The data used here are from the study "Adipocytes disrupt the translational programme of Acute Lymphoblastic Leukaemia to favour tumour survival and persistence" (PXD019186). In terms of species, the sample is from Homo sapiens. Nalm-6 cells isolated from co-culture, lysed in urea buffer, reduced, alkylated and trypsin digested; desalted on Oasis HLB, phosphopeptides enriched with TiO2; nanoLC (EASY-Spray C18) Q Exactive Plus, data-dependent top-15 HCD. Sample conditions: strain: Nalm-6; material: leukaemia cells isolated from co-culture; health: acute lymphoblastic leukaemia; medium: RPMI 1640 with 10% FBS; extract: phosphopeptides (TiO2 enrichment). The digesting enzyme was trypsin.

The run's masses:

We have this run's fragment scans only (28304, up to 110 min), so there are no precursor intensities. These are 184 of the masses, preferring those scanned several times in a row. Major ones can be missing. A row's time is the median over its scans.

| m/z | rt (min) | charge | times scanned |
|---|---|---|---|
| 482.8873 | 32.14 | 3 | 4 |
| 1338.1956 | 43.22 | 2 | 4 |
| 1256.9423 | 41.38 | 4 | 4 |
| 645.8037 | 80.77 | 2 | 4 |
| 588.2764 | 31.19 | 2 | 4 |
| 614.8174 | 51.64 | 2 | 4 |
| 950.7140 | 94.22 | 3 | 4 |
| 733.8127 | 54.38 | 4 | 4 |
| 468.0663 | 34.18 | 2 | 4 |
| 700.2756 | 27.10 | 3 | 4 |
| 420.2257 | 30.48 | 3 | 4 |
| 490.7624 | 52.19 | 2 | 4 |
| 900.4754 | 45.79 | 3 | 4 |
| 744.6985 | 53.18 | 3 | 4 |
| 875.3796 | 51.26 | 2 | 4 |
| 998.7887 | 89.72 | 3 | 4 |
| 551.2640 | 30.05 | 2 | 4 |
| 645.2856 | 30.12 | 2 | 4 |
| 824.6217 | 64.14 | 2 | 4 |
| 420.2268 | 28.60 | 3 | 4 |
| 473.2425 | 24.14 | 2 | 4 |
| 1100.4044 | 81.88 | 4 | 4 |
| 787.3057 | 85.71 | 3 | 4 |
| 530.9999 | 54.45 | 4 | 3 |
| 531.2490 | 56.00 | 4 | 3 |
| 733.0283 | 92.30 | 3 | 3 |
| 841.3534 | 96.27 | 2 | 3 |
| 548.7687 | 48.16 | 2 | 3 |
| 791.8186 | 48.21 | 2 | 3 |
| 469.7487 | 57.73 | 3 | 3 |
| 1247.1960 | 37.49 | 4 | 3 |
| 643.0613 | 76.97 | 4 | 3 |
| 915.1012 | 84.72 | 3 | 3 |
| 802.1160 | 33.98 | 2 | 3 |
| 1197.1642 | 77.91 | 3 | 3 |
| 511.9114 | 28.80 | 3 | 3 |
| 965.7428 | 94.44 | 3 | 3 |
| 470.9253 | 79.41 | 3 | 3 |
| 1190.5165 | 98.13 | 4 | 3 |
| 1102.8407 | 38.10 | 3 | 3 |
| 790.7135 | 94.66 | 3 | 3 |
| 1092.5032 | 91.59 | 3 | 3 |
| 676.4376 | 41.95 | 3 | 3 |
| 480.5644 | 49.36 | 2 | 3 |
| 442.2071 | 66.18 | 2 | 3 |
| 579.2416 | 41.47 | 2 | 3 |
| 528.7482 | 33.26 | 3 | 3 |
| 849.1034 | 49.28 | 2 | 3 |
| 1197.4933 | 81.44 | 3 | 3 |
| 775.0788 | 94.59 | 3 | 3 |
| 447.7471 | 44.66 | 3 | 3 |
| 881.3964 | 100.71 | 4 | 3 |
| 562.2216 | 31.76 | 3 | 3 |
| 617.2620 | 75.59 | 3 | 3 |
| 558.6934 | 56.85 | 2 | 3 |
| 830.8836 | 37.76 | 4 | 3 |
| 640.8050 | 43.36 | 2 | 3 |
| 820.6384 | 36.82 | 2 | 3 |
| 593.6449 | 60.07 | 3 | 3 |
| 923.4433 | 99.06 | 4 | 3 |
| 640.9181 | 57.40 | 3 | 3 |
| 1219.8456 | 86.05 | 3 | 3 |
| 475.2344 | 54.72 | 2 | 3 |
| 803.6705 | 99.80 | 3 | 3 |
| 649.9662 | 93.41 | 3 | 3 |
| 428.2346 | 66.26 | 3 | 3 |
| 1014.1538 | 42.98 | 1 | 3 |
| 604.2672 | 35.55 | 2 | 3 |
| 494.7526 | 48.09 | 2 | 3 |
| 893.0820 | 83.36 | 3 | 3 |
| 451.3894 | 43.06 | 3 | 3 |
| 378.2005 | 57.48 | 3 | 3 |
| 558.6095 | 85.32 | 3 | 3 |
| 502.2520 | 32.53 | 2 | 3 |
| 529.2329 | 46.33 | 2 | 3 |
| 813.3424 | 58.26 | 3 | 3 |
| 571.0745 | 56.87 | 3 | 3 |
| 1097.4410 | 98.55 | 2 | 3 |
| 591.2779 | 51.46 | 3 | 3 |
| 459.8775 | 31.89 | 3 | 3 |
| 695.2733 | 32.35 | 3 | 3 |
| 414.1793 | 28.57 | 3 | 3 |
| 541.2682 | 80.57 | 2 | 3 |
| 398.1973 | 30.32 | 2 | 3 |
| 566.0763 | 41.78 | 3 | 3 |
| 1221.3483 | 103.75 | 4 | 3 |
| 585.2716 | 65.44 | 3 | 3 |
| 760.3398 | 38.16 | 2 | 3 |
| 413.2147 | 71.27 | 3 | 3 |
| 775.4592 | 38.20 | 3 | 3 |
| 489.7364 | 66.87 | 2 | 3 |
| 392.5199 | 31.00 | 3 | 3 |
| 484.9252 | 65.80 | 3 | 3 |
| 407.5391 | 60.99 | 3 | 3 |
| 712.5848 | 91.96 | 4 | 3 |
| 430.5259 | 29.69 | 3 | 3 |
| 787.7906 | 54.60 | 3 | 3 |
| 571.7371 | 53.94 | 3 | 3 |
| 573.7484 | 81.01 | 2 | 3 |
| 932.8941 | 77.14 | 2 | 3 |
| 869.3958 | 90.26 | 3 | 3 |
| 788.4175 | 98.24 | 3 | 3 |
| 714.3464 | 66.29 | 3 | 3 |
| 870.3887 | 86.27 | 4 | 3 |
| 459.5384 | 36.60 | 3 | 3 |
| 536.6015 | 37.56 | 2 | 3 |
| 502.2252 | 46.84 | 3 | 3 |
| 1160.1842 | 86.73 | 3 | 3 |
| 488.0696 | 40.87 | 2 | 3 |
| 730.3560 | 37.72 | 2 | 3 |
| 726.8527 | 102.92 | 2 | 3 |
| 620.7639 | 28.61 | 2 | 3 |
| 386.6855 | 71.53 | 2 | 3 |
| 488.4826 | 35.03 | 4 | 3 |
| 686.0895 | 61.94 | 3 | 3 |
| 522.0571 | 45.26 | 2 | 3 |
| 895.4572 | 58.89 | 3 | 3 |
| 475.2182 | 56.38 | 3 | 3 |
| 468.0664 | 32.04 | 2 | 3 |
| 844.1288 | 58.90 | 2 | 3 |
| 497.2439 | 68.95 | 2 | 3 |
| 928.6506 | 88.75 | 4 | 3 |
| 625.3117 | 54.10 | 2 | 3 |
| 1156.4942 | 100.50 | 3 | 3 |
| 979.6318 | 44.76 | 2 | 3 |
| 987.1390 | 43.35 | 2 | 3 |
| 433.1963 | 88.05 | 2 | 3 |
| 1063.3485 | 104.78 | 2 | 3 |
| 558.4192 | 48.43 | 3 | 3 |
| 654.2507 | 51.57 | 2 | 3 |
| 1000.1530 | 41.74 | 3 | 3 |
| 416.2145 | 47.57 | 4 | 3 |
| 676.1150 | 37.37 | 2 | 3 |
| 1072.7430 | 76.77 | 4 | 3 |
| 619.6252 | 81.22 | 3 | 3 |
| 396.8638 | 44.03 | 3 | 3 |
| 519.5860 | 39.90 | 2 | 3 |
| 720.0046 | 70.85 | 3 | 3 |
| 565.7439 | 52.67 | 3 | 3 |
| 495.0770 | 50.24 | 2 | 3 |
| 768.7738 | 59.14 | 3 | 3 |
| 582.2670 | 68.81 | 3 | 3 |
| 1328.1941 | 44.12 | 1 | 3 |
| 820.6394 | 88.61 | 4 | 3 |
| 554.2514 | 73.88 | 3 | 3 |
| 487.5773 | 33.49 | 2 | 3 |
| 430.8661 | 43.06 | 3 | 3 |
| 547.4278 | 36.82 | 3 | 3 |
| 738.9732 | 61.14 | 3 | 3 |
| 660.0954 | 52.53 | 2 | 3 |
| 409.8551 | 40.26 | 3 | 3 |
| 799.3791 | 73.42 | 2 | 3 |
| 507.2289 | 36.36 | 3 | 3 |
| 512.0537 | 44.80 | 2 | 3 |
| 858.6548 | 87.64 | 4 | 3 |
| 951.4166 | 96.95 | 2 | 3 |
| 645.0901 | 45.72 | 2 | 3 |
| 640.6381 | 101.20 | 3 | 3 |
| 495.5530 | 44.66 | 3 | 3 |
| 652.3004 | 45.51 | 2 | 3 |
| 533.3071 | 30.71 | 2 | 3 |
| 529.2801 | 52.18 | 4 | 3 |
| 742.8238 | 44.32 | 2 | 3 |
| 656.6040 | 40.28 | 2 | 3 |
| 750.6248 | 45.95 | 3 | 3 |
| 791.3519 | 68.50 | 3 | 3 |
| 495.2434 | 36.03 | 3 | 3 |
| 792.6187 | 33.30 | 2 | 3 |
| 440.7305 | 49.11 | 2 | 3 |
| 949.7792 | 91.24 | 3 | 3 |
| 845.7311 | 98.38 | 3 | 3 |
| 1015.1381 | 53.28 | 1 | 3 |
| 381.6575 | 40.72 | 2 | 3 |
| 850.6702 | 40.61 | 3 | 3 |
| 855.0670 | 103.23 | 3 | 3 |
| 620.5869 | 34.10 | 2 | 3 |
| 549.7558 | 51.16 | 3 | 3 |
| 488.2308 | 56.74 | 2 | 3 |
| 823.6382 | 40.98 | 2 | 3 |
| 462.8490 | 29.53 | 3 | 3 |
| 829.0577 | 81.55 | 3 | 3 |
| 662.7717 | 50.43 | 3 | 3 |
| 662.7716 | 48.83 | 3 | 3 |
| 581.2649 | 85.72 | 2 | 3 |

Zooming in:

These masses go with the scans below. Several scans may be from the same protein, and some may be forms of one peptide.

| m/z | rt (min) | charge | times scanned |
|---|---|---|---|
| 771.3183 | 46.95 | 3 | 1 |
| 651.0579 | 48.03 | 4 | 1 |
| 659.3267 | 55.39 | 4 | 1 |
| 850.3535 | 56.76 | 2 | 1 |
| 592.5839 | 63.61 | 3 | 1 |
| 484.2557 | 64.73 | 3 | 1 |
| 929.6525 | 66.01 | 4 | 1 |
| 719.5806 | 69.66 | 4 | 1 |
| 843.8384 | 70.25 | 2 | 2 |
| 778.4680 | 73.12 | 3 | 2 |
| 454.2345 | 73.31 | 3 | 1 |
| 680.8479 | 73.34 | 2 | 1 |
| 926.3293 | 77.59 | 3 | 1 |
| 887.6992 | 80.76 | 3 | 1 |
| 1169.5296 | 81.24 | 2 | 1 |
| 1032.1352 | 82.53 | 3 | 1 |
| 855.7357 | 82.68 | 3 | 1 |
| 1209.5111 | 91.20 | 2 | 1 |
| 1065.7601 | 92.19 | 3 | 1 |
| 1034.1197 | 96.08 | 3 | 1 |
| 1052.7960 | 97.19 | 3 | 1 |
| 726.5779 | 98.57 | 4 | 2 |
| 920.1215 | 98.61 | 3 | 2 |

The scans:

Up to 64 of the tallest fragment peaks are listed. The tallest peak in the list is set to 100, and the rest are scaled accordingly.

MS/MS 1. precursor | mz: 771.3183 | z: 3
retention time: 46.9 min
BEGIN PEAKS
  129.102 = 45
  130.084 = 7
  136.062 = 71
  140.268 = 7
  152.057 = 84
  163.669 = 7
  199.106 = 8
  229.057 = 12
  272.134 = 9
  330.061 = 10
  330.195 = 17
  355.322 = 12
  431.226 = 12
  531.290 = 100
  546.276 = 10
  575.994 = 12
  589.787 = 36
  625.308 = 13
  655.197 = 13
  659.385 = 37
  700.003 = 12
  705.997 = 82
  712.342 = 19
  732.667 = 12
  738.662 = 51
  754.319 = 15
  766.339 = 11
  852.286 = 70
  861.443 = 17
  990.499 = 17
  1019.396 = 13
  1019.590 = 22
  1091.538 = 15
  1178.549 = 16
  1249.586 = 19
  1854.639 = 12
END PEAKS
What each peak is: y(5) 531.29, y(6) 659.39, y(6)++ 330.20, y(8) 861.44, y(8)++ 431.23, y(9) 990.50, y(10) 1091.54, y(10)++ 546.28, y(11) 1178.55, y(11)++ 589.79, y(12) 1249.59, y(12)++ 625.31, b(2) 272.13, b(7)-H3PO4 852.29, parent-H3PO4+++ 738.66
Ranked matches:
* RDS[Phospho]S[Phospho]ESQLASTESDKPTTGR (very weak, 30%)
* RDS[Phospho]SES[Phospho]QLASTESDKPTTGR (very weak, 30%)
* RDSS[Phospho]ES[Phospho]QLASTESDKPTTGR (very weak, 30%)
Source protein: Protein ARK2N (ARK2N, Q96B23)

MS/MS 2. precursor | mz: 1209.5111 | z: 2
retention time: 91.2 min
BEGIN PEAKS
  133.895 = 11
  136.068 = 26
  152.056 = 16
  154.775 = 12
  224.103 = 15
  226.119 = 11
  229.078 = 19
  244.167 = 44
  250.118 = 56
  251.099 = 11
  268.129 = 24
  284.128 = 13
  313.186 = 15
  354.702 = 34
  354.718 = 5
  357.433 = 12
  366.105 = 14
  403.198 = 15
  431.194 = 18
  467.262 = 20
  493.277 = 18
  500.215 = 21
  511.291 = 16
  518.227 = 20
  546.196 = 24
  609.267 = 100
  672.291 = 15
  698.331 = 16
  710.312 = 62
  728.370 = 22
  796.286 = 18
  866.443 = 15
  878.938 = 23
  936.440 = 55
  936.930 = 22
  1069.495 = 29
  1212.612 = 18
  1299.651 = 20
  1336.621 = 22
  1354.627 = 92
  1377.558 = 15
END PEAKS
What each peak is: y(2) 244.17, y(5) 609.27, y(6) 710.31, y(9) 1069.50, y(12) 1354.63, b(2) 251.10, y(3)-H3PO4 313.19, y(5)-H3PO4 511.29, y(12)-H2O 1336.62, y(17)-H3PO4++ 936.44, b(4)-H2O 431.19, b(5)-H3PO4 518.23, b(7)-H2O 796.29, internal-PTS[Phospho] 366.11
Ranked matches:
* YSPTS[Phospho]PTYSPTSPVYTPTS[Phospho]PK (very weak, 35%)
* YSPTSPTYS[Phospho]PTSPVYTPTS[Phospho]PK (very weak, 30%)
* YSPT[Phospho]SPTYSPTSPVYTPTS[Phospho]PK (very weak, 10%)
Source protein: DNA-directed RNA polymerase II subunit RPB1 (POLR2A, P24928), if the peptide is right

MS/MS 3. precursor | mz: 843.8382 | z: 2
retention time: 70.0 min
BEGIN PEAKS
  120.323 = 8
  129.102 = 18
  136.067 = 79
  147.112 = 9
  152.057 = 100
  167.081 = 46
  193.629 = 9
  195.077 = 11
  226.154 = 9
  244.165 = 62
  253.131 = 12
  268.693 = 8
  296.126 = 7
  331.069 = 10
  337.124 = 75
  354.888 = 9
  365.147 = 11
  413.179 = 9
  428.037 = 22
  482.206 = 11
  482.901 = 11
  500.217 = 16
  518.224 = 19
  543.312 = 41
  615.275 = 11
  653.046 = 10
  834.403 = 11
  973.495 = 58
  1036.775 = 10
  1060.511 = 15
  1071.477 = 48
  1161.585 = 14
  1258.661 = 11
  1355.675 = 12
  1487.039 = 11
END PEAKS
What each peak is: y(1) 147.11, y(2) 244.17, y(5) 543.31, y(9) 1071.48, b(2) 331.07, y(1)-H2O 129.10, y(2)-H2O 226.15, y(9)-H3PO4 973.50, y(11)-H3PO4 1161.59, b(5)-H3PO4 518.22, b(6)-H3PO4 615.28
Ranked matches:
* YS[Phospho]PTSPTYS[Phospho]PTTPK (strong, 90%)
* YS[Phospho]PTSPT[Phospho]YSPTTPK (very weak, 5%)
Source protein: DNA-directed RNA polymerase II subunit RPB1 (POLR2A, P24928)

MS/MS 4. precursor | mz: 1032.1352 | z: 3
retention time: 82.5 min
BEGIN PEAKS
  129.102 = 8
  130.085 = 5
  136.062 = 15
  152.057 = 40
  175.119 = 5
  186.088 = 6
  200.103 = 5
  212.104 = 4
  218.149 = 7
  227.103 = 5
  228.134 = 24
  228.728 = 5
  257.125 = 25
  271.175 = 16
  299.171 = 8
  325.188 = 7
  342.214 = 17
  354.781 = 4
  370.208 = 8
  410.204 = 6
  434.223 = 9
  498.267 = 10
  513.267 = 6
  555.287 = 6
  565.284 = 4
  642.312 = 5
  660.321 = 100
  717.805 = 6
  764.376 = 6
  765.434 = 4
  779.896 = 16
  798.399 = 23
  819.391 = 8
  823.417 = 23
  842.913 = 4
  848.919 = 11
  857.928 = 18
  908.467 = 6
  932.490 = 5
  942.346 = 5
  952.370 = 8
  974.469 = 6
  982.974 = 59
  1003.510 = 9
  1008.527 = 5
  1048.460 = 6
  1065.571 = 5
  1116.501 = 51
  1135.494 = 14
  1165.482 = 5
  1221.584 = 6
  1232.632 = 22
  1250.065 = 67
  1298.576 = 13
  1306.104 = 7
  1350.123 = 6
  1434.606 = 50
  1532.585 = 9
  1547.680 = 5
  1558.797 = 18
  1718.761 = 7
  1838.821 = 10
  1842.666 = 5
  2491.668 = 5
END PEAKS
What each peak is: y(2) 218.15, y(4) 434.22, y(6) 660.32, y(8) 942.35, y(14) 1532.59, y(22)++ 1165.48, b(3) 228.13, b(4) 299.17, b(5) 370.21, b(6) 498.27, b(7) 555.29, b(9) 765.43, b(22)++ 1003.51, y(1)-H2O 129.10, y(1)-NH3 130.09, y(6)-H2O 642.31, y(10)-H3PO4 1048.46, y(11)-H3PO4 1135.49, y(14)-H3PO4 1434.61, y(14)-H3PO4++ 717.81, y(15)-H3PO4 1547.68, y(22)-H3PO4++ 1116.50, y(24)-H3PO4++ 1221.58, y(25)-H3PO4++ 1250.07, a(4) 271.18, a(5) 342.21, internal-QG 186.09, internal-AQ 200.10, internal-PE 227.10, internal-AQG 257.13, internal-PEASK 513.27
Ranked matches:
* LGGAAQGPLPEASKGDLPSDSGFS[Phospho]DPESEAK (very strong, 98%)
Source protein: Histone-lysine N-methyltransferase, H3 lysine-79 specific (DOT1L, Q8TEK3)

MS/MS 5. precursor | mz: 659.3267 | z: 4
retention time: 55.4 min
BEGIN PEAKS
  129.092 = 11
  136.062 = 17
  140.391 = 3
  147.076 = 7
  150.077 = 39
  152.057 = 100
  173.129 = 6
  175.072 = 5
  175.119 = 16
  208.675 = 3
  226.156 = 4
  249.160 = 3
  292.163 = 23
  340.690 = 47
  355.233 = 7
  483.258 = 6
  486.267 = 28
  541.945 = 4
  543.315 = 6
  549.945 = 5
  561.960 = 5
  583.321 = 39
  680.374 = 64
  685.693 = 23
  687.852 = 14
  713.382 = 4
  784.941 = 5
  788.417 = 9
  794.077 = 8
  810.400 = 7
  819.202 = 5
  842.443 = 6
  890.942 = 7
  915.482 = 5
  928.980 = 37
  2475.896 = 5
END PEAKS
What each peak is: y(1) 175.12, y(4) 486.27, y(5) 583.32, y(5)++ 292.16, y(6) 680.37, y(6)++ 340.69, b(2) 175.07, b(5)-H3PO4 483.26, b(17)-H3PO4++ 928.98, a(2) 147.08, internal-PK 226.16
Ranked matches:
* SSPKT[Phospho]PPRRPVPVADC[Carbamidomethyl]EPPPVDR (moderate, 75%)
* SS[Phospho]PKTPPRRPVPVADC[Carbamidomethyl]EPPPVDR (very weak, 10%)
Source protein: GRB2-associated-binding protein 1 (GAB1, Q13480)

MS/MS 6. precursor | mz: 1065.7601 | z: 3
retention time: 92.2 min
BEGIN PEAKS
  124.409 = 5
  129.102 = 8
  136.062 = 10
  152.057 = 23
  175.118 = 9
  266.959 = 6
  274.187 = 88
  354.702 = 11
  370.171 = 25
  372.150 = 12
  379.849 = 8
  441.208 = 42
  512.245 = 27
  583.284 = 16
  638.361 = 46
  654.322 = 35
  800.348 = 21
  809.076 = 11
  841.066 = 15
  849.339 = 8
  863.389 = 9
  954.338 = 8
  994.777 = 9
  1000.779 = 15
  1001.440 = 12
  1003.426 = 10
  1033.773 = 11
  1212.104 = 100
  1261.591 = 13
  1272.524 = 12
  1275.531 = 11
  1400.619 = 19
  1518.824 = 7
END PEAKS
What each peak is: y(1) 175.12, y(2) 274.19, b(4) 372.15, b(12) 1272.52, b(13) 1400.62, y(9)-H3PO4 1003.43, y(15)-H3PO4++ 849.34
Ranked matches:
* AGQDMGLEHGFEKPLDS[Phospho]AMS[Phospho]AEEDTDVR (weak, 45%)
* AGQDMGLEHGFEKPLDS[Phospho]AMSAEEDT[Phospho]DVR (very weak, 35%)
* AGQDMGLEHGFEKPLDSAMS[Phospho]AEEDT[Phospho]DVR (very weak, 5%)
Source protein: M-phase phosphoprotein 8 (MPHOSPH8, Q99549)

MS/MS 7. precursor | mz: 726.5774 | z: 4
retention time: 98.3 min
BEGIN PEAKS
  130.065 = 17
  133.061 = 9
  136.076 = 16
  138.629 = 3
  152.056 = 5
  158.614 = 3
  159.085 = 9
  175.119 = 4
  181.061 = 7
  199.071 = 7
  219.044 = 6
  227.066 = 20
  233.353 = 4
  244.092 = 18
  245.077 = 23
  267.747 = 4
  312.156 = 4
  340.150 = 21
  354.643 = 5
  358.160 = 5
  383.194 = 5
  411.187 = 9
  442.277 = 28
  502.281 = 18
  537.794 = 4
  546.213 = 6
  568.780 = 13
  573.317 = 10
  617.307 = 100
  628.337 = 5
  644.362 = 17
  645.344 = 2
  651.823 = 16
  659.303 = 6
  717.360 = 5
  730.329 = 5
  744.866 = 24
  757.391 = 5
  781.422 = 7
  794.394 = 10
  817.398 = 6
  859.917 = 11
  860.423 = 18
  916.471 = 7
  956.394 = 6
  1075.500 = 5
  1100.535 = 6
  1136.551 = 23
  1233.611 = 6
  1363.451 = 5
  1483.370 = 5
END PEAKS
What each peak is: y(1) 175.12, y(4) 442.28, y(5) 573.32, y(6) 644.36, y(7) 781.42, y(10) 1136.55, y(10)++ 568.78, y(11) 1233.61, y(11)++ 617.31, b(2) 245.08, b(3) 358.16, b(11)++ 659.30, y(12)-H3PO4++ 651.82, y(14)-H3PO4++ 744.87, y(15)-H3PO4++ 794.39, y(16)-H3PO4++ 859.92, y(17)-H3PO4++ 916.47, b(2)-H2O 227.07, b(3)-H2O 340.15, b(4)-H2O 411.19, b(8)-H2O 956.39, internal-YMNH 546.21, imm(Y) 136.08, y(16)-H3PO4++ M+1 860.42
Ranked matches:
* EDLAYMNHIMVSVS[Phospho]PPEEHAMPIGR (strong, 90%)
* EDLAYMNHIMVS[Phospho]VSPPEEHAMPIGR (very weak, 5%)
Source protein: Transcription factor ETV6 (ETV6, P41212)

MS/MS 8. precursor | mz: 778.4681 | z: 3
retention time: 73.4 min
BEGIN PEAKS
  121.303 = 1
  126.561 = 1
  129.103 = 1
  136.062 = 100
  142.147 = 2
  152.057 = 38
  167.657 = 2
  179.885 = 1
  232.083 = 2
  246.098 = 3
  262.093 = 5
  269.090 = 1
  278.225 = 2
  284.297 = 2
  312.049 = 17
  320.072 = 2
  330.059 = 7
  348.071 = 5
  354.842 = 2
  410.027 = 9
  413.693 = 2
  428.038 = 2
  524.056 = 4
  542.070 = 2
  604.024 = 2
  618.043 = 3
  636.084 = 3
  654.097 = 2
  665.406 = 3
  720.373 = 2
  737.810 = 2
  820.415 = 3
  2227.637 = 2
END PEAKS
What each peak is: no assignments
Ranked matches: no confident match

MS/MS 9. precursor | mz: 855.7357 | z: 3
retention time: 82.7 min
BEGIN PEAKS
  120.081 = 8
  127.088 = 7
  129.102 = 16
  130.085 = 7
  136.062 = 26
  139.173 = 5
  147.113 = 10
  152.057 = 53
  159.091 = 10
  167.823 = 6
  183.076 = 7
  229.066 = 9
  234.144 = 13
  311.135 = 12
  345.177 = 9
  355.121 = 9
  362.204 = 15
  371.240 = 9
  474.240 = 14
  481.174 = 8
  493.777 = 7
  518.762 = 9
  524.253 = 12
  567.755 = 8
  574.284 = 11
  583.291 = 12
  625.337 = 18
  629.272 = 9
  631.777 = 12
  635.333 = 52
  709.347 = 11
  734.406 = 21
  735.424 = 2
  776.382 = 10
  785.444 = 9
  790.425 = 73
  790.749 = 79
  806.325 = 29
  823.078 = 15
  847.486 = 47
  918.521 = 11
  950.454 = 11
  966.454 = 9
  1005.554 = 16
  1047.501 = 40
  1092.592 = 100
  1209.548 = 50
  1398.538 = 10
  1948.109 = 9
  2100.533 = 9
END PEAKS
What each peak is: y(1) 147.11, y(2) 234.14, y(3) 362.20, y(6) 635.33, y(7) 734.41, y(8) 847.49, y(9) 918.52, y(10) 1005.55, y(11) 1092.59, y(1)-H2O 129.10, y(1)-NH3 130.09, y(3)-NH3 345.18, b(7)-H3PO4 806.33, b(10)-H3PO4++ 567.76, b(11)-H3PO4++ 631.78, parent-H3PO4+++ 823.08
Ranked matches:
* S[Phospho]RGVS[Phospho]QEKEAQISSAIVSSVQSK (very strong, 99%)
Source protein: Splicing factor, suppressor of white-apricot homolog (SFSWAP, Q12872)

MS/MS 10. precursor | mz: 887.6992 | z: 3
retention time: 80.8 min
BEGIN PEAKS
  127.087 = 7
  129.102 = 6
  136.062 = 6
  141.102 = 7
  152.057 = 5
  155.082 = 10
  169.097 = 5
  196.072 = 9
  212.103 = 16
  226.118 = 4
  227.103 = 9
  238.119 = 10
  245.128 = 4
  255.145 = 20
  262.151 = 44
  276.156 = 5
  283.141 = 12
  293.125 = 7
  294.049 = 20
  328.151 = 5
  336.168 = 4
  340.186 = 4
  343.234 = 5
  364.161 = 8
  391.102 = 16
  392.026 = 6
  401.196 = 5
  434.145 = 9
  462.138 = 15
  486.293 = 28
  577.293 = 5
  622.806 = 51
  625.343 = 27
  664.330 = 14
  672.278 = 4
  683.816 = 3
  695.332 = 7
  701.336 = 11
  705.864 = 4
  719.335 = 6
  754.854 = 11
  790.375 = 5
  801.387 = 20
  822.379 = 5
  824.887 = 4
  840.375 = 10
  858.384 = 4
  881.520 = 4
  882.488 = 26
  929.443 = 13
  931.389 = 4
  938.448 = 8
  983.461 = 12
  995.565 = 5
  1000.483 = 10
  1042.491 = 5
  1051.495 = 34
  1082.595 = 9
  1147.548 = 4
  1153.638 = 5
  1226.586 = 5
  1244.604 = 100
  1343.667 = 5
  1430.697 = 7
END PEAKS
What each peak is: y(2) 262.15, y(5) 577.29, y(6) 664.33, y(7) 801.39, y(7)++ 401.20, y(8) 929.44, y(9) 1000.48, y(10) 1147.55, y(11) 1244.60, y(11)++ 622.81, y(12) 1343.67, y(13) 1430.70, y(17)++ 938.45, y(19)++ 1051.50, b(3) 392.03, y(2)-NH3 245.13, y(9)-NH3 983.46, y(11)-H2O 1226.59, y(19)-H2O++ 1042.49, b(3)-H3PO4 294.05, b(4)-H3PO4 391.10, b(5)-H3PO4 462.14, internal-PA-CO 141.10, internal-PA 169.10, internal-PE 227.10, internal-PET 328.15
Ranked matches:
* S[Phospho]GS[Phospho]PAPETTNESVPFAQHSSLDSR (very strong, 99%)
Source protein: Histone-lysine N-methyltransferase SETD1A (SETD1A, O15047)

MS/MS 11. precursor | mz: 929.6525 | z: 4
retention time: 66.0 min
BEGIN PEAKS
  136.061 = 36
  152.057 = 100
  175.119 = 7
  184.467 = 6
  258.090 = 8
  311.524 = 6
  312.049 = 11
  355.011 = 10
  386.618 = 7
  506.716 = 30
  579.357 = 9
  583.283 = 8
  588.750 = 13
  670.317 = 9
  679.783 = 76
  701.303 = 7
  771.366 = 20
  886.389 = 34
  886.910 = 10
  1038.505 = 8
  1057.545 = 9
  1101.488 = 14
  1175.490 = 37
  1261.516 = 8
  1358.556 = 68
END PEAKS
What each peak is: y(1) 175.12, y(5) 583.28, y(6) 670.32, y(7) 771.37, y(8) 886.39, y(10) 1101.49, y(11) 1261.52, y(12) 1358.56, y(12)++ 679.78, b(9)++ 506.72, b(10) 1175.49, b(17)++ 886.91, internal-PC[Carbamidomethyl] 258.09
Ranked matches:
* RRS[Phospho]SSDTAAYPAGTTAVGTPGN[Deamidated]GTPC[Carbamidomethyl]SQDTSFSSSR (strong, 85%)
Source protein: Histone-lysine N-methyltransferase SETD1A (SETD1A, O15047)

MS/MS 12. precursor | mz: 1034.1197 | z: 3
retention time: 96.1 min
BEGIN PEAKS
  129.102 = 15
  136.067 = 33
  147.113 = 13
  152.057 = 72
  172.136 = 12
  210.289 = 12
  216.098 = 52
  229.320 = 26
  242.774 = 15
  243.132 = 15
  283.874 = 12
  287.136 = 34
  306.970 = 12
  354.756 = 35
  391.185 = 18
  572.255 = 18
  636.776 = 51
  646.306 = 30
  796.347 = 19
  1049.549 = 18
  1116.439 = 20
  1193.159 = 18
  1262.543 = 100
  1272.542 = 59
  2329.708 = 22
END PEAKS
What each peak is: y(1) 147.11, y(3) 391.19, b(2) 216.10, b(3) 287.14, b(12) 1272.54, y(1)-H2O 129.10, y(6)-H3PO4 646.31, y(12)-H3PO4 1262.54, b(8)-NH3 796.35, internal-EI 243.13
Ranked matches:
* SQALGNQNSENEILLEGDDDTLSS[Phospho]VDEK (strong, 85%)
Source protein: Lipopolysaccharide-responsive and beige-like anchor protein (LRBA, P50851)

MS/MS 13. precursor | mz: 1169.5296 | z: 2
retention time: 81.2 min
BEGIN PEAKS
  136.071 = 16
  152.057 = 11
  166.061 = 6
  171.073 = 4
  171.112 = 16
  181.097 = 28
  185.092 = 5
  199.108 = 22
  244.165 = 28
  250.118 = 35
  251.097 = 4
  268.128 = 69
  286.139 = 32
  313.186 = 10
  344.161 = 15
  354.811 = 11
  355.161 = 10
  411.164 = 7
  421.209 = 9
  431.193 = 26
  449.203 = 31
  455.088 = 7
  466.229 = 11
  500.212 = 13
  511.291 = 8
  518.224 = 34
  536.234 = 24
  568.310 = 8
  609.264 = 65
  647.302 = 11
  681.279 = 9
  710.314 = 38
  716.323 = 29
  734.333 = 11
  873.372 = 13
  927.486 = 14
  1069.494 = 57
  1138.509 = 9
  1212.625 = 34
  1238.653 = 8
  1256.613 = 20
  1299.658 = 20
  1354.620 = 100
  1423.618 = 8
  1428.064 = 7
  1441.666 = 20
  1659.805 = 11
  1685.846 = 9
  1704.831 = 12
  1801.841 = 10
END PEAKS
What each peak is: y(2) 244.17, y(3) 411.16, y(5) 609.26, y(6) 710.31, y(7) 873.37, y(9) 1069.49, y(12) 1354.62, y(13) 1441.67, b(4) 449.20, b(5) 536.23, b(7) 734.33, y(3)-H3PO4 313.19, y(5)-H3PO4 511.29, y(10)-H2O 1138.51, y(16)-H3PO4 1704.83, b(4)-H2O 431.19, b(5)-H2O 518.22, b(7)-H2O 716.32, a(4) 421.21, internal-PT-CO 171.11, internal-PT-H2O 181.10, internal-SP 185.09, internal-PT 199.11, internal-SPT-H2O 268.13, internal-SPT 286.14, internal-PTSPTY 647.30
Ranked matches:
* YSPTSPTYSPTSPVYTPTS[Phospho]PK (very strong, 99%)
Source protein: DNA-directed RNA polymerase II subunit RPB1 (POLR2A, P24928)

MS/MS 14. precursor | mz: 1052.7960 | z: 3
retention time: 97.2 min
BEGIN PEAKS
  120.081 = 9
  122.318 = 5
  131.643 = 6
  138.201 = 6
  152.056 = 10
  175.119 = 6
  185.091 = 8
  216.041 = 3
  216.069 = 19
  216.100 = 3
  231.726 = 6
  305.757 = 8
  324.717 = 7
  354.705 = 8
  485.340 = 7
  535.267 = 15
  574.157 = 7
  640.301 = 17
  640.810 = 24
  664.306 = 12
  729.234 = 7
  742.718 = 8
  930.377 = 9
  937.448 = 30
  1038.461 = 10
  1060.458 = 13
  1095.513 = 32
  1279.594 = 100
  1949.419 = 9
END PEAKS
What each peak is: y(1) 175.12, y(4) 535.27, y(5) 664.31, y(8) 937.45, y(10) 1095.51, y(12) 1279.59, y(12)++ 640.30, b(11) 1060.46, internal-SP 185.09, imm(F) 120.08
Ranked matches:
* VSPSSTEADGELYVFNT[Phospho]PSGTSSVETQMR (very weak, 25%)
* VS[Phospho]PSSTEADGELYVFNTPSGTSSVETQMR (very weak, 25%)
* VSPSSTEADGELY[Phospho]VFNTPSGTSSVETQMR (very weak, 20%)
* VSPS[Phospho]STEADGELYVFNTPSGTSSVETQMR (very weak, 5%)
Source protein: GRB2-associated-binding protein 1 (GAB1, Q13480), if the peptide is right

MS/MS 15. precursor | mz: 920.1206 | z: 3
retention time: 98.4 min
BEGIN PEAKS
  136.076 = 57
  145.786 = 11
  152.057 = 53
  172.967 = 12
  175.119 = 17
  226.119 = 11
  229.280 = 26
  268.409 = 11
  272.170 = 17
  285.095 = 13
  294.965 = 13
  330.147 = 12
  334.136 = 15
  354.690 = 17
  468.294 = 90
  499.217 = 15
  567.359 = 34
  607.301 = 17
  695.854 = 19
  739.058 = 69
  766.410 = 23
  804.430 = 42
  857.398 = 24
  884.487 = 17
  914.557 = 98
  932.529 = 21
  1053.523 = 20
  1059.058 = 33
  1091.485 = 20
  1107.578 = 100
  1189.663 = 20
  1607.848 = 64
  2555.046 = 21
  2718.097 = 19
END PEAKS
What each peak is: y(1) 175.12, y(2) 272.17, y(4) 468.29, y(5) 567.36, y(8) 914.56, y(11) 1189.66, y(15) 1607.85, y(15)++ 804.43, y(20)++ 1059.06, y(21)++ 1107.58, b(8)-H3PO4 857.40, b(10)-H3PO4 1053.52, imm(Y) 136.08
Ranked matches:
* ISYT[Phospho]PPESPVPSYASSTPLHVPVPR (weak, 50%)
* IS[Phospho]YTPPESPVPSYASSTPLHVPVPR (weak, 40%)
Source protein: Transcription factor ETV6 (ETV6, P41212)

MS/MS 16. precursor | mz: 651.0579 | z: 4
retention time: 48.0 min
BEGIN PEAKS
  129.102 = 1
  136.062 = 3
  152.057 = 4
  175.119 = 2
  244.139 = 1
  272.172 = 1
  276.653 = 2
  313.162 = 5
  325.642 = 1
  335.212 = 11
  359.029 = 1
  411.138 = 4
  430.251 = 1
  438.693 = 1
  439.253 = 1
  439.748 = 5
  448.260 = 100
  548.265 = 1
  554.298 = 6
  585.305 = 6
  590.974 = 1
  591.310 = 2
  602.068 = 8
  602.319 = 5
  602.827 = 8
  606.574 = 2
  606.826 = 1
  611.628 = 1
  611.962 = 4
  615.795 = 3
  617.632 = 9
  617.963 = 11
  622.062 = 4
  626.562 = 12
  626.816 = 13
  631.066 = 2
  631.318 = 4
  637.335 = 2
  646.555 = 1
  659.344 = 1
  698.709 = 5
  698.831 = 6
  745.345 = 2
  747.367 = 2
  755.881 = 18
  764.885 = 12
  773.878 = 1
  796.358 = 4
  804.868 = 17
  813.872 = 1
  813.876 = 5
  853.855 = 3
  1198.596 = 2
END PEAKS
What each peak is: y(1) 175.12, y(5)++ 335.21, y(7)++ 448.26, y(9)++ 554.30, b(2) 244.14, b(3) 411.14, b(10)++ 615.80, b(14)++ 853.86, y(7)-H2O++ 439.25, y(7)-NH3++ 439.75, y(11)-H3PO4++ 637.34, b(3)-H3PO4 313.16, b(12)-H3PO4++ 698.83, b(14)-H3PO4++ 804.87, parent-H3PO4++++ 626.56, parent-H2O++++ 646.56, parent-H3PO4++++ M+1 626.82
Ranked matches:
* SRS[Phospho]PITTNHRPS[Phospho]PDPEQRPLR (strong, 85%)
Source protein: Transcription factor ETV6 (ETV6, P41212)

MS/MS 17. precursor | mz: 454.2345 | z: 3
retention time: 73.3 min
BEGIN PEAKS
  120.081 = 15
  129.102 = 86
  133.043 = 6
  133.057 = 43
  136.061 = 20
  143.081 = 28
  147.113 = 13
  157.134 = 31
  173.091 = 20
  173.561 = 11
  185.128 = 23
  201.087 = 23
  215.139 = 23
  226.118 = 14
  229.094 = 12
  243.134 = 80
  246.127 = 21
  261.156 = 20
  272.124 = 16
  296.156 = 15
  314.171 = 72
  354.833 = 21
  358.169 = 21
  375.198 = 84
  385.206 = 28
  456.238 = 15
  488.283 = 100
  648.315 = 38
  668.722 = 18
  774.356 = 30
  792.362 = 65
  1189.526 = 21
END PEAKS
What each peak is: y(1) 147.11, y(2) 261.16, y(3) 375.20, y(4) 488.28, y(5) 648.32, y(7) 792.36, b(2) 143.08, b(4) 385.21, b(5) 456.24, y(1)-H2O 129.10, y(3)-NH3 358.17, y(7)-H2O 774.36, internal-AL-CO 157.13, internal-EA-CO 173.09, internal-AL 185.13, internal-EA 201.09, internal-LE-CO 215.14, internal-NN 229.09, internal-LE 243.13, internal-ALE 314.17, imm(C(cam)) 133.04
Ranked matches:
* AALEALGSC[Carbamidomethyl]LNNK (very strong, 99%)
Source protein: Serine hydroxymethyltransferase, mitochondrial (SHMT2, P34897)

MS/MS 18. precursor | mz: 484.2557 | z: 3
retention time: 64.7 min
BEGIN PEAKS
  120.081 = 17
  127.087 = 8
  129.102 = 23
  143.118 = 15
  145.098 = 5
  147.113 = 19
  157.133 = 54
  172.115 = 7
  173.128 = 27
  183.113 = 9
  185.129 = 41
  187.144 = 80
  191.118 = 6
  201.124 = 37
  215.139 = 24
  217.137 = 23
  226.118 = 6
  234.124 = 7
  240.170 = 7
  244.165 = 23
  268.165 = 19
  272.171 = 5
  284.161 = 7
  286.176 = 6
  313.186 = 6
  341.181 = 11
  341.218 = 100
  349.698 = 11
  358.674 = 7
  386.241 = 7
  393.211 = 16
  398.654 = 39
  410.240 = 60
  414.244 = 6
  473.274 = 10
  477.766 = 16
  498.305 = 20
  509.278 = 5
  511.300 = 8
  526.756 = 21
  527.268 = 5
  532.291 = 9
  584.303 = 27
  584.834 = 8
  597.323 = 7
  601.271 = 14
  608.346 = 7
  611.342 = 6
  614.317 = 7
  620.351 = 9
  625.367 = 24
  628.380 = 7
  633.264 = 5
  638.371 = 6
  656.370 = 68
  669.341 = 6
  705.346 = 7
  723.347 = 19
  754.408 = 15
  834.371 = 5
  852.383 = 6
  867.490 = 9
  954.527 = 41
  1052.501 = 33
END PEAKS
What each peak is: y(1) 147.11, y(2) 244.17, y(3) 341.22, y(6) 723.35, y(7) 852.38, y(9) 1052.50, y(9)++ 526.76, y(12)++ 669.34, b(2) 185.13, b(3) 286.18, y(1)-H2O 129.10, y(4)-H3PO4 410.24, y(6)-H3PO4 625.37, y(6)-H3PO4++ 313.19, y(7)-H3PO4 754.41, y(7)-H2O 834.37, y(8)-H3PO4 867.49, y(9)-H3PO4 954.53, y(9)-H3PO4++ 477.77, y(11)-H3PO4++ 584.83, y(12)-H3PO4++ 620.35, b(3)-H2O 268.17, a(2) 157.13, internal-IS-CO 173.13, internal-IS-H2O 183.11, internal-TI-CO 187.14, internal-IS 201.12, internal-TI 215.14
Ranked matches:
* IATISLESKS[Phospho]PPK (strong, 95%)
Source protein: Histone-lysine N-methyltransferase, H3 lysine-79 specific (DOT1L, Q8TEK3)

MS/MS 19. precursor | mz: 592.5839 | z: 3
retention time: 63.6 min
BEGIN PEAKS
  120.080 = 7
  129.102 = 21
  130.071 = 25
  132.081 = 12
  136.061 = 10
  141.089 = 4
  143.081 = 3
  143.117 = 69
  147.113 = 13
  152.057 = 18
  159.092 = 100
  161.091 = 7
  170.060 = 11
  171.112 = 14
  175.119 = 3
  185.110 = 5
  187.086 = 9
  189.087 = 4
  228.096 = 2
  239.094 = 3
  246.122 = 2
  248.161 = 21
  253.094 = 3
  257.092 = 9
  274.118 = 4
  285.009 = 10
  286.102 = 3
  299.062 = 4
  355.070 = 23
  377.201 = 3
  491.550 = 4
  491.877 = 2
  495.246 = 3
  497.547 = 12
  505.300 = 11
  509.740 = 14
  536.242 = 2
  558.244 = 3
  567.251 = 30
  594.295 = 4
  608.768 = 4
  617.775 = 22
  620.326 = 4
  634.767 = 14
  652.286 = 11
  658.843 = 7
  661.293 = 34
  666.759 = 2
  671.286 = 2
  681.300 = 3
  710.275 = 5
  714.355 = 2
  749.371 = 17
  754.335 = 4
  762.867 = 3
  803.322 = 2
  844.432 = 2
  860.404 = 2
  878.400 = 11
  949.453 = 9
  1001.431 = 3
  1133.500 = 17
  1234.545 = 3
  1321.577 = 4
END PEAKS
What each peak is: y(1) 147.11, y(2) 248.16, y(3) 377.20, y(4) 505.30, y(5) 620.33, y(6) 749.37, y(7) 878.40, y(8) 949.45, y(11)++ 666.76, y(12)++ 710.28, y(13)++ 803.32, b(2) 171.11, y(1)-H2O 129.10, y(7)-H2O 860.40, y(9)-H3PO4++ 509.74, y(10)-H3PO4 1133.50, y(10)-H3PO4++ 567.25, y(11)-H3PO4 1234.55, y(11)-H3PO4++ 617.78, y(12)-H3PO4 1321.58, y(12)-H3PO4++ 661.29, y(13)-H3PO4++ 754.34, a(2) 143.12, internal-ST-CO 161.09, internal-ST 189.09, internal-WS-CO 246.12, internal-WS 274.12, imm(W) 159.09
Ranked matches:
* GLWSTDS[Phospho]AEEDKETK (very strong, 98%)
Source protein: M-phase phosphoprotein 8 (MPHOSPH8, Q99549)

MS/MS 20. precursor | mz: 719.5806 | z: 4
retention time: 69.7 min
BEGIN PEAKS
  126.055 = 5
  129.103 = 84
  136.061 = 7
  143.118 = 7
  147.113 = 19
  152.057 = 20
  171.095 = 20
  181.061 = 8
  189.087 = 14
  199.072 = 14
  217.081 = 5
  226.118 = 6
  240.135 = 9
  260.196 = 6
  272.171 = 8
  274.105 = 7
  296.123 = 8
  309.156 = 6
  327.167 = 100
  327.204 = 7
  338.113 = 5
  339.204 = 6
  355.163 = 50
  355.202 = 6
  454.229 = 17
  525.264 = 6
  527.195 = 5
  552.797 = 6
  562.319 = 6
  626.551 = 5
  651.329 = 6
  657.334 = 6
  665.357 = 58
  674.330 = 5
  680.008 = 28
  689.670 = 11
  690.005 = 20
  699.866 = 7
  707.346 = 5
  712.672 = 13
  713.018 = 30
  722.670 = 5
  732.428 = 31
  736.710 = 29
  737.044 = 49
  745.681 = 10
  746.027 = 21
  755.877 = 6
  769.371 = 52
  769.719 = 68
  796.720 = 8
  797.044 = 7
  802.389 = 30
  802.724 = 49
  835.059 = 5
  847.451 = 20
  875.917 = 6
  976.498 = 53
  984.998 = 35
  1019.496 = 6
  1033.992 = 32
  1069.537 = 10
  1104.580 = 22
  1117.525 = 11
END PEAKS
What each peak is: y(1) 147.11, y(2) 260.20, y(5) 562.32, y(7) 732.43, y(8) 847.45, y(9) 976.50, y(10) 1104.58, y(10)++ 552.80, y(12)++ 665.36, y(18)++ 1033.99, y(18)+++ 689.67, y(22)+++ 835.06, b(2) 217.08, b(3) 274.11, y(1)-H2O 129.10, y(13)-H3PO4++ 699.87, y(18)-H3PO4++ 985.00, b(2)-H2O 199.07, b(4)-H2O 355.16, b(5)-H2O 454.23, b(6)-H2O 525.26, a(2) 189.09, internal-GVVA 327.20, internal-AVS[Phospho] 338.11, y(18)+++ M+1 690.01
Ranked matches:
* ESGVVAVS[Phospho]PEKSES[Phospho]PQKEDGLSSQLK (strong, 90%)
* ESGVVAVS[Phospho]PEKS[Phospho]ESPQKEDGLSSQLK (very weak, 5%)
Source protein: Msx2-interacting protein (SPEN, Q96T58)

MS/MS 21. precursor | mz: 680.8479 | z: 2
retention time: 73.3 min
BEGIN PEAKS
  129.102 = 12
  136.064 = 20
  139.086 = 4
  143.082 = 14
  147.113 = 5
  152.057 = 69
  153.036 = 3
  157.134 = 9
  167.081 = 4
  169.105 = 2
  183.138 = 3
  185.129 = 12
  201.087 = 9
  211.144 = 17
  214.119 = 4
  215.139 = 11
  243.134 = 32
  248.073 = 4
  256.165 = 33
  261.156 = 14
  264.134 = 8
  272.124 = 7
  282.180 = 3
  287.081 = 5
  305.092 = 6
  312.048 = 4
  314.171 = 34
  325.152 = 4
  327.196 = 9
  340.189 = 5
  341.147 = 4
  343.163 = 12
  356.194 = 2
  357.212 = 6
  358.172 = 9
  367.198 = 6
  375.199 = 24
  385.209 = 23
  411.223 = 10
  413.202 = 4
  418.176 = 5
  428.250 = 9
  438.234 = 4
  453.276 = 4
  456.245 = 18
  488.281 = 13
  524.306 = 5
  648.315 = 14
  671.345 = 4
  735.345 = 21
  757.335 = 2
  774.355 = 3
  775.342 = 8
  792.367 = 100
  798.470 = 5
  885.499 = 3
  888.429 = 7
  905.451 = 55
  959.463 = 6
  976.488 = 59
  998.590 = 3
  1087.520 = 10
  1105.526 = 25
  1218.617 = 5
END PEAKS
The same neutral mass as scan 17, at another charge and at about the same time. Recurring here: scan 17's b(4), b(5), y(1), y(2), y(3), y(4), y(5) and y(7).
What each peak is: y(1) 147.11, y(2) 261.16, y(3) 375.20, y(4) 488.28, y(5) 648.32, y(6) 735.35, y(7) 792.37, y(8) 905.45, y(9) 976.49, y(10) 1105.53, y(11) 1218.62, b(2) 143.08, b(3) 256.17, b(4) 385.21, b(5) 456.25, y(1)-H2O 129.10, y(3)-NH3 358.17, y(7)-H2O 774.36, y(7)-NH3 775.34, y(8)-NH3 888.43, y(9)-NH3 959.46, y(10)-H2O 1087.52, b(4)-H2O 367.20, b(5)-H2O 438.23, a(4) 357.21, a(5) 428.25, internal-AL-CO 157.13, internal-AL 185.13, internal-EA 201.09, internal-LE-CO 215.14, internal-LE 243.13, internal-GSC[Carbamidomethyl]-H2O 287.08, internal-GSC[Carbamidomethyl] 305.09, internal-ALE 314.17, internal-LGSC[Carbamidomethyl] 418.18
Ranked matches:
* AALEALGSC[Carbamidomethyl]LNNK (very strong, 99%)
Source protein: Serine hydroxymethyltransferase, mitochondrial (SHMT2, P34897)

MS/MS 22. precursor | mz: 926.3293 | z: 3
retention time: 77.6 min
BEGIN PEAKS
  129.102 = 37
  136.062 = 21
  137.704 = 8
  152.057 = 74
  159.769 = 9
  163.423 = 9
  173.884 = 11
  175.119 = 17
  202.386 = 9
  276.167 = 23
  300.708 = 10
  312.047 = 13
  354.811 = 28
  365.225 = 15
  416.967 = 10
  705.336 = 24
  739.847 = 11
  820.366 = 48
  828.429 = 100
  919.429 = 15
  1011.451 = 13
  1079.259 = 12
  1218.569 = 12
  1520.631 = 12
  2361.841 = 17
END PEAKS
What each peak is: y(1) 175.12, y(2) 276.17, y(5) 705.34, y(6) 820.37, y(7) 919.43, b(3) 365.23
Ranked matches:
* KVHPYEDS[Phospho]DS[Phospho]S[Phospho]EDEVDWQDTR (very weak, 30%)
* KVHPY[Phospho]EDSDS[Phospho]S[Phospho]EDEVDWQDTR (very weak, 20%)
* KVHPY[Phospho]EDS[Phospho]DSS[Phospho]EDEVDWQDTR (very weak, 20%)
* KVHPY[Phospho]EDS[Phospho]DS[Phospho]SEDEVDWQDTR (very weak, 15%)
Source protein: Serine/threonine-protein kinase RIO3 (RIOK3, O14730)

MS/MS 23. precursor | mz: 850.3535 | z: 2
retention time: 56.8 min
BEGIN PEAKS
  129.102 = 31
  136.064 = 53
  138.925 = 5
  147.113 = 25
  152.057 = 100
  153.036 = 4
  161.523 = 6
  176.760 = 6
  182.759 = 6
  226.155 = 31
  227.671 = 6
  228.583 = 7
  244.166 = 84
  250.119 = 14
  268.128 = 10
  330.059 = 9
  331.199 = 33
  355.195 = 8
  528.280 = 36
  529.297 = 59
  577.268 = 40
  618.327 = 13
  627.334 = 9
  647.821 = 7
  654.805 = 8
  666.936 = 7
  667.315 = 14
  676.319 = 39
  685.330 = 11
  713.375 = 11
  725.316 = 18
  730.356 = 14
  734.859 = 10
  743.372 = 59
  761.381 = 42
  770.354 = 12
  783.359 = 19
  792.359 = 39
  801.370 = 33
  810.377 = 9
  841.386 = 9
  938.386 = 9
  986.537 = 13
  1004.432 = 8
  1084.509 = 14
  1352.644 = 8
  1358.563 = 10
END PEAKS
What each peak is: y(1) 147.11, y(2) 244.17, y(3) 331.20, y(5) 529.30, y(9) 1084.51, y(12)++ 725.32, b(8) 1004.43, y(1)-H2O 129.10, y(2)-H2O 226.16, y(7)-H3PO4 761.38, y(9)-H3PO4 986.54, y(10)-H3PO4++ 577.27, y(12)-H3PO4++ 676.32, b(7)-H3PO4 743.37, b(12)-H3PO4 1358.56, parent-H3PO4++ 801.37
Ranked matches:
* YSPTS[Phospho]PKYS[Phospho]PTSPK (very strong, 98%)
Source protein: DNA-directed RNA polymerase II subunit RPB1 (POLR2A, P24928)

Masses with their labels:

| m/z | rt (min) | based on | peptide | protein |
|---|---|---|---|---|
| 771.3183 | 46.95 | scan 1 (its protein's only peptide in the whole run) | RDS[Phospho]S[Phospho]ESQLASTESDKPTTGR (site uncertain) | ARK2N (rests on one peptide) |
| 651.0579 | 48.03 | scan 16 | SRS[Phospho]PITTNHRPS[Phospho]PDPEQRPLR | ETV6 |
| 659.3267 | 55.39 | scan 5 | SSPKT[Phospho]PPRRPVPVADC[Carbamidomethyl]EPPPVDR (site uncertain) | GAB1 |
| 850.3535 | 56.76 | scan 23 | YSPTS[Phospho]PKYS[Phospho]PTSPK | POLR2A |
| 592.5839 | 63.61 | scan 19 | GLWSTDS[Phospho]AEEDKETK | MPHOSPH8 |
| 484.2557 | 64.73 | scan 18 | IATISLESKS[Phospho]PPK | DOT1L |
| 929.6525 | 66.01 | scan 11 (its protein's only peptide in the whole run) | RRS[Phospho]SSDTAAYPAGTTAVGTPGN[Deamidated]GTPC[Carbamidomethyl]SQDTSFSSSR | SETD1A (rests on one peptide) |
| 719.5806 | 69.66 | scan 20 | ESGVVAVS[Phospho]PEKSES[Phospho]PQKEDGLSSQLK (site uncertain) | SPEN |
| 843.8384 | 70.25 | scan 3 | YS[Phospho]PTSPTYS[Phospho]PTTPK (site uncertain) | POLR2A |
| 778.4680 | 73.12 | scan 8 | no label | - |
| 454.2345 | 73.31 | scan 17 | AALEALGSC[Carbamidomethyl]LNNK | SHMT2 |
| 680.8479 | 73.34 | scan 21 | AALEALGSC[Carbamidomethyl]LNNK | SHMT2 |
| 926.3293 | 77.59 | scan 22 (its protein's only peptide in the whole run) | KVHPYEDS[Phospho]DS[Phospho]S[Phospho]EDEVDWQDTR (site uncertain) | RIOK3 (rests on one peptide) |
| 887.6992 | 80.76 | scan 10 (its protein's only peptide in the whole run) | S[Phospho]GS[Phospho]PAPETTNESVPFAQHSSLDSR | SETD1A (rests on one peptide) |
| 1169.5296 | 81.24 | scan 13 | YSPTSPTYSPTSPVYTPTS[Phospho]PK | POLR2A |
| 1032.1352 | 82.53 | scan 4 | LGGAAQGPLPEASKGDLPSDSGFS[Phospho]DPESEAK | DOT1L |
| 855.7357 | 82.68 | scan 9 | S[Phospho]RGVS[Phospho]QEKEAQISSAIVSSVQSK | SFSWAP |
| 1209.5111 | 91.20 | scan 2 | YSPTS[Phospho]PTYSPTSPVYTPTS[Phospho]PK (only a guess) | POLR2A, if the peptide is right |
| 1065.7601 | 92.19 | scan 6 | AGQDMGLEHGFEKPLDS[Phospho]AMS[Phospho]AEEDTDVR (site uncertain) | MPHOSPH8 |
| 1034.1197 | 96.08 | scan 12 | SQALGNQNSENEILLEGDDDTLSS[Phospho]VDEK | LRBA |
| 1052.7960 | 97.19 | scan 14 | VSPSSTEADGELYVFNT[Phospho]PSGTSSVETQMR (only a guess) | GAB1, if the peptide is right |
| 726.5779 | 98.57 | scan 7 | EDLAYMNHIMVSVS[Phospho]PPEEHAMPIGR (site uncertain) | ETV6 |
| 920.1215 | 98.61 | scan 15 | ISYT[Phospho]PPESPVPSYASSTPLHVPVPR (site uncertain) | ETV6 |

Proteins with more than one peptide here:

- Scans 3, 13 and 23: 3 peptides of DNA-directed RNA polymerase II subunit RPB1 (POLR2A, P24928). These scans cover residues 1860-1908 of its 1970 residues. Scan 2 may belong here too.
- Scans 4 and 18: 2 peptides of Histone-lysine N-methyltransferase, H3 lysine-79 specific (DOT1L, Q8TEK3). These scans cover residues 1012-1042 and 1204-1216 of its 1537 residues.
- Scans 6 and 19: 2 peptides of M-phase phosphoprotein 8 (MPHOSPH8, Q99549). These scans cover residues 300-327 and 397-411 of its 860 residues.
- Scans 7, 15 and 16: 3 peptides of Transcription factor ETV6 (ETV6, P41212). These scans cover residues 15-39, 182-202 and 310-334 of its 452 residues.
- Scans 10 and 11: 2 peptides of Histone-lysine N-methyltransferase SETD1A (SETD1A, O15047). These scans cover residues 218-253 and 468-491 of its 1707 residues.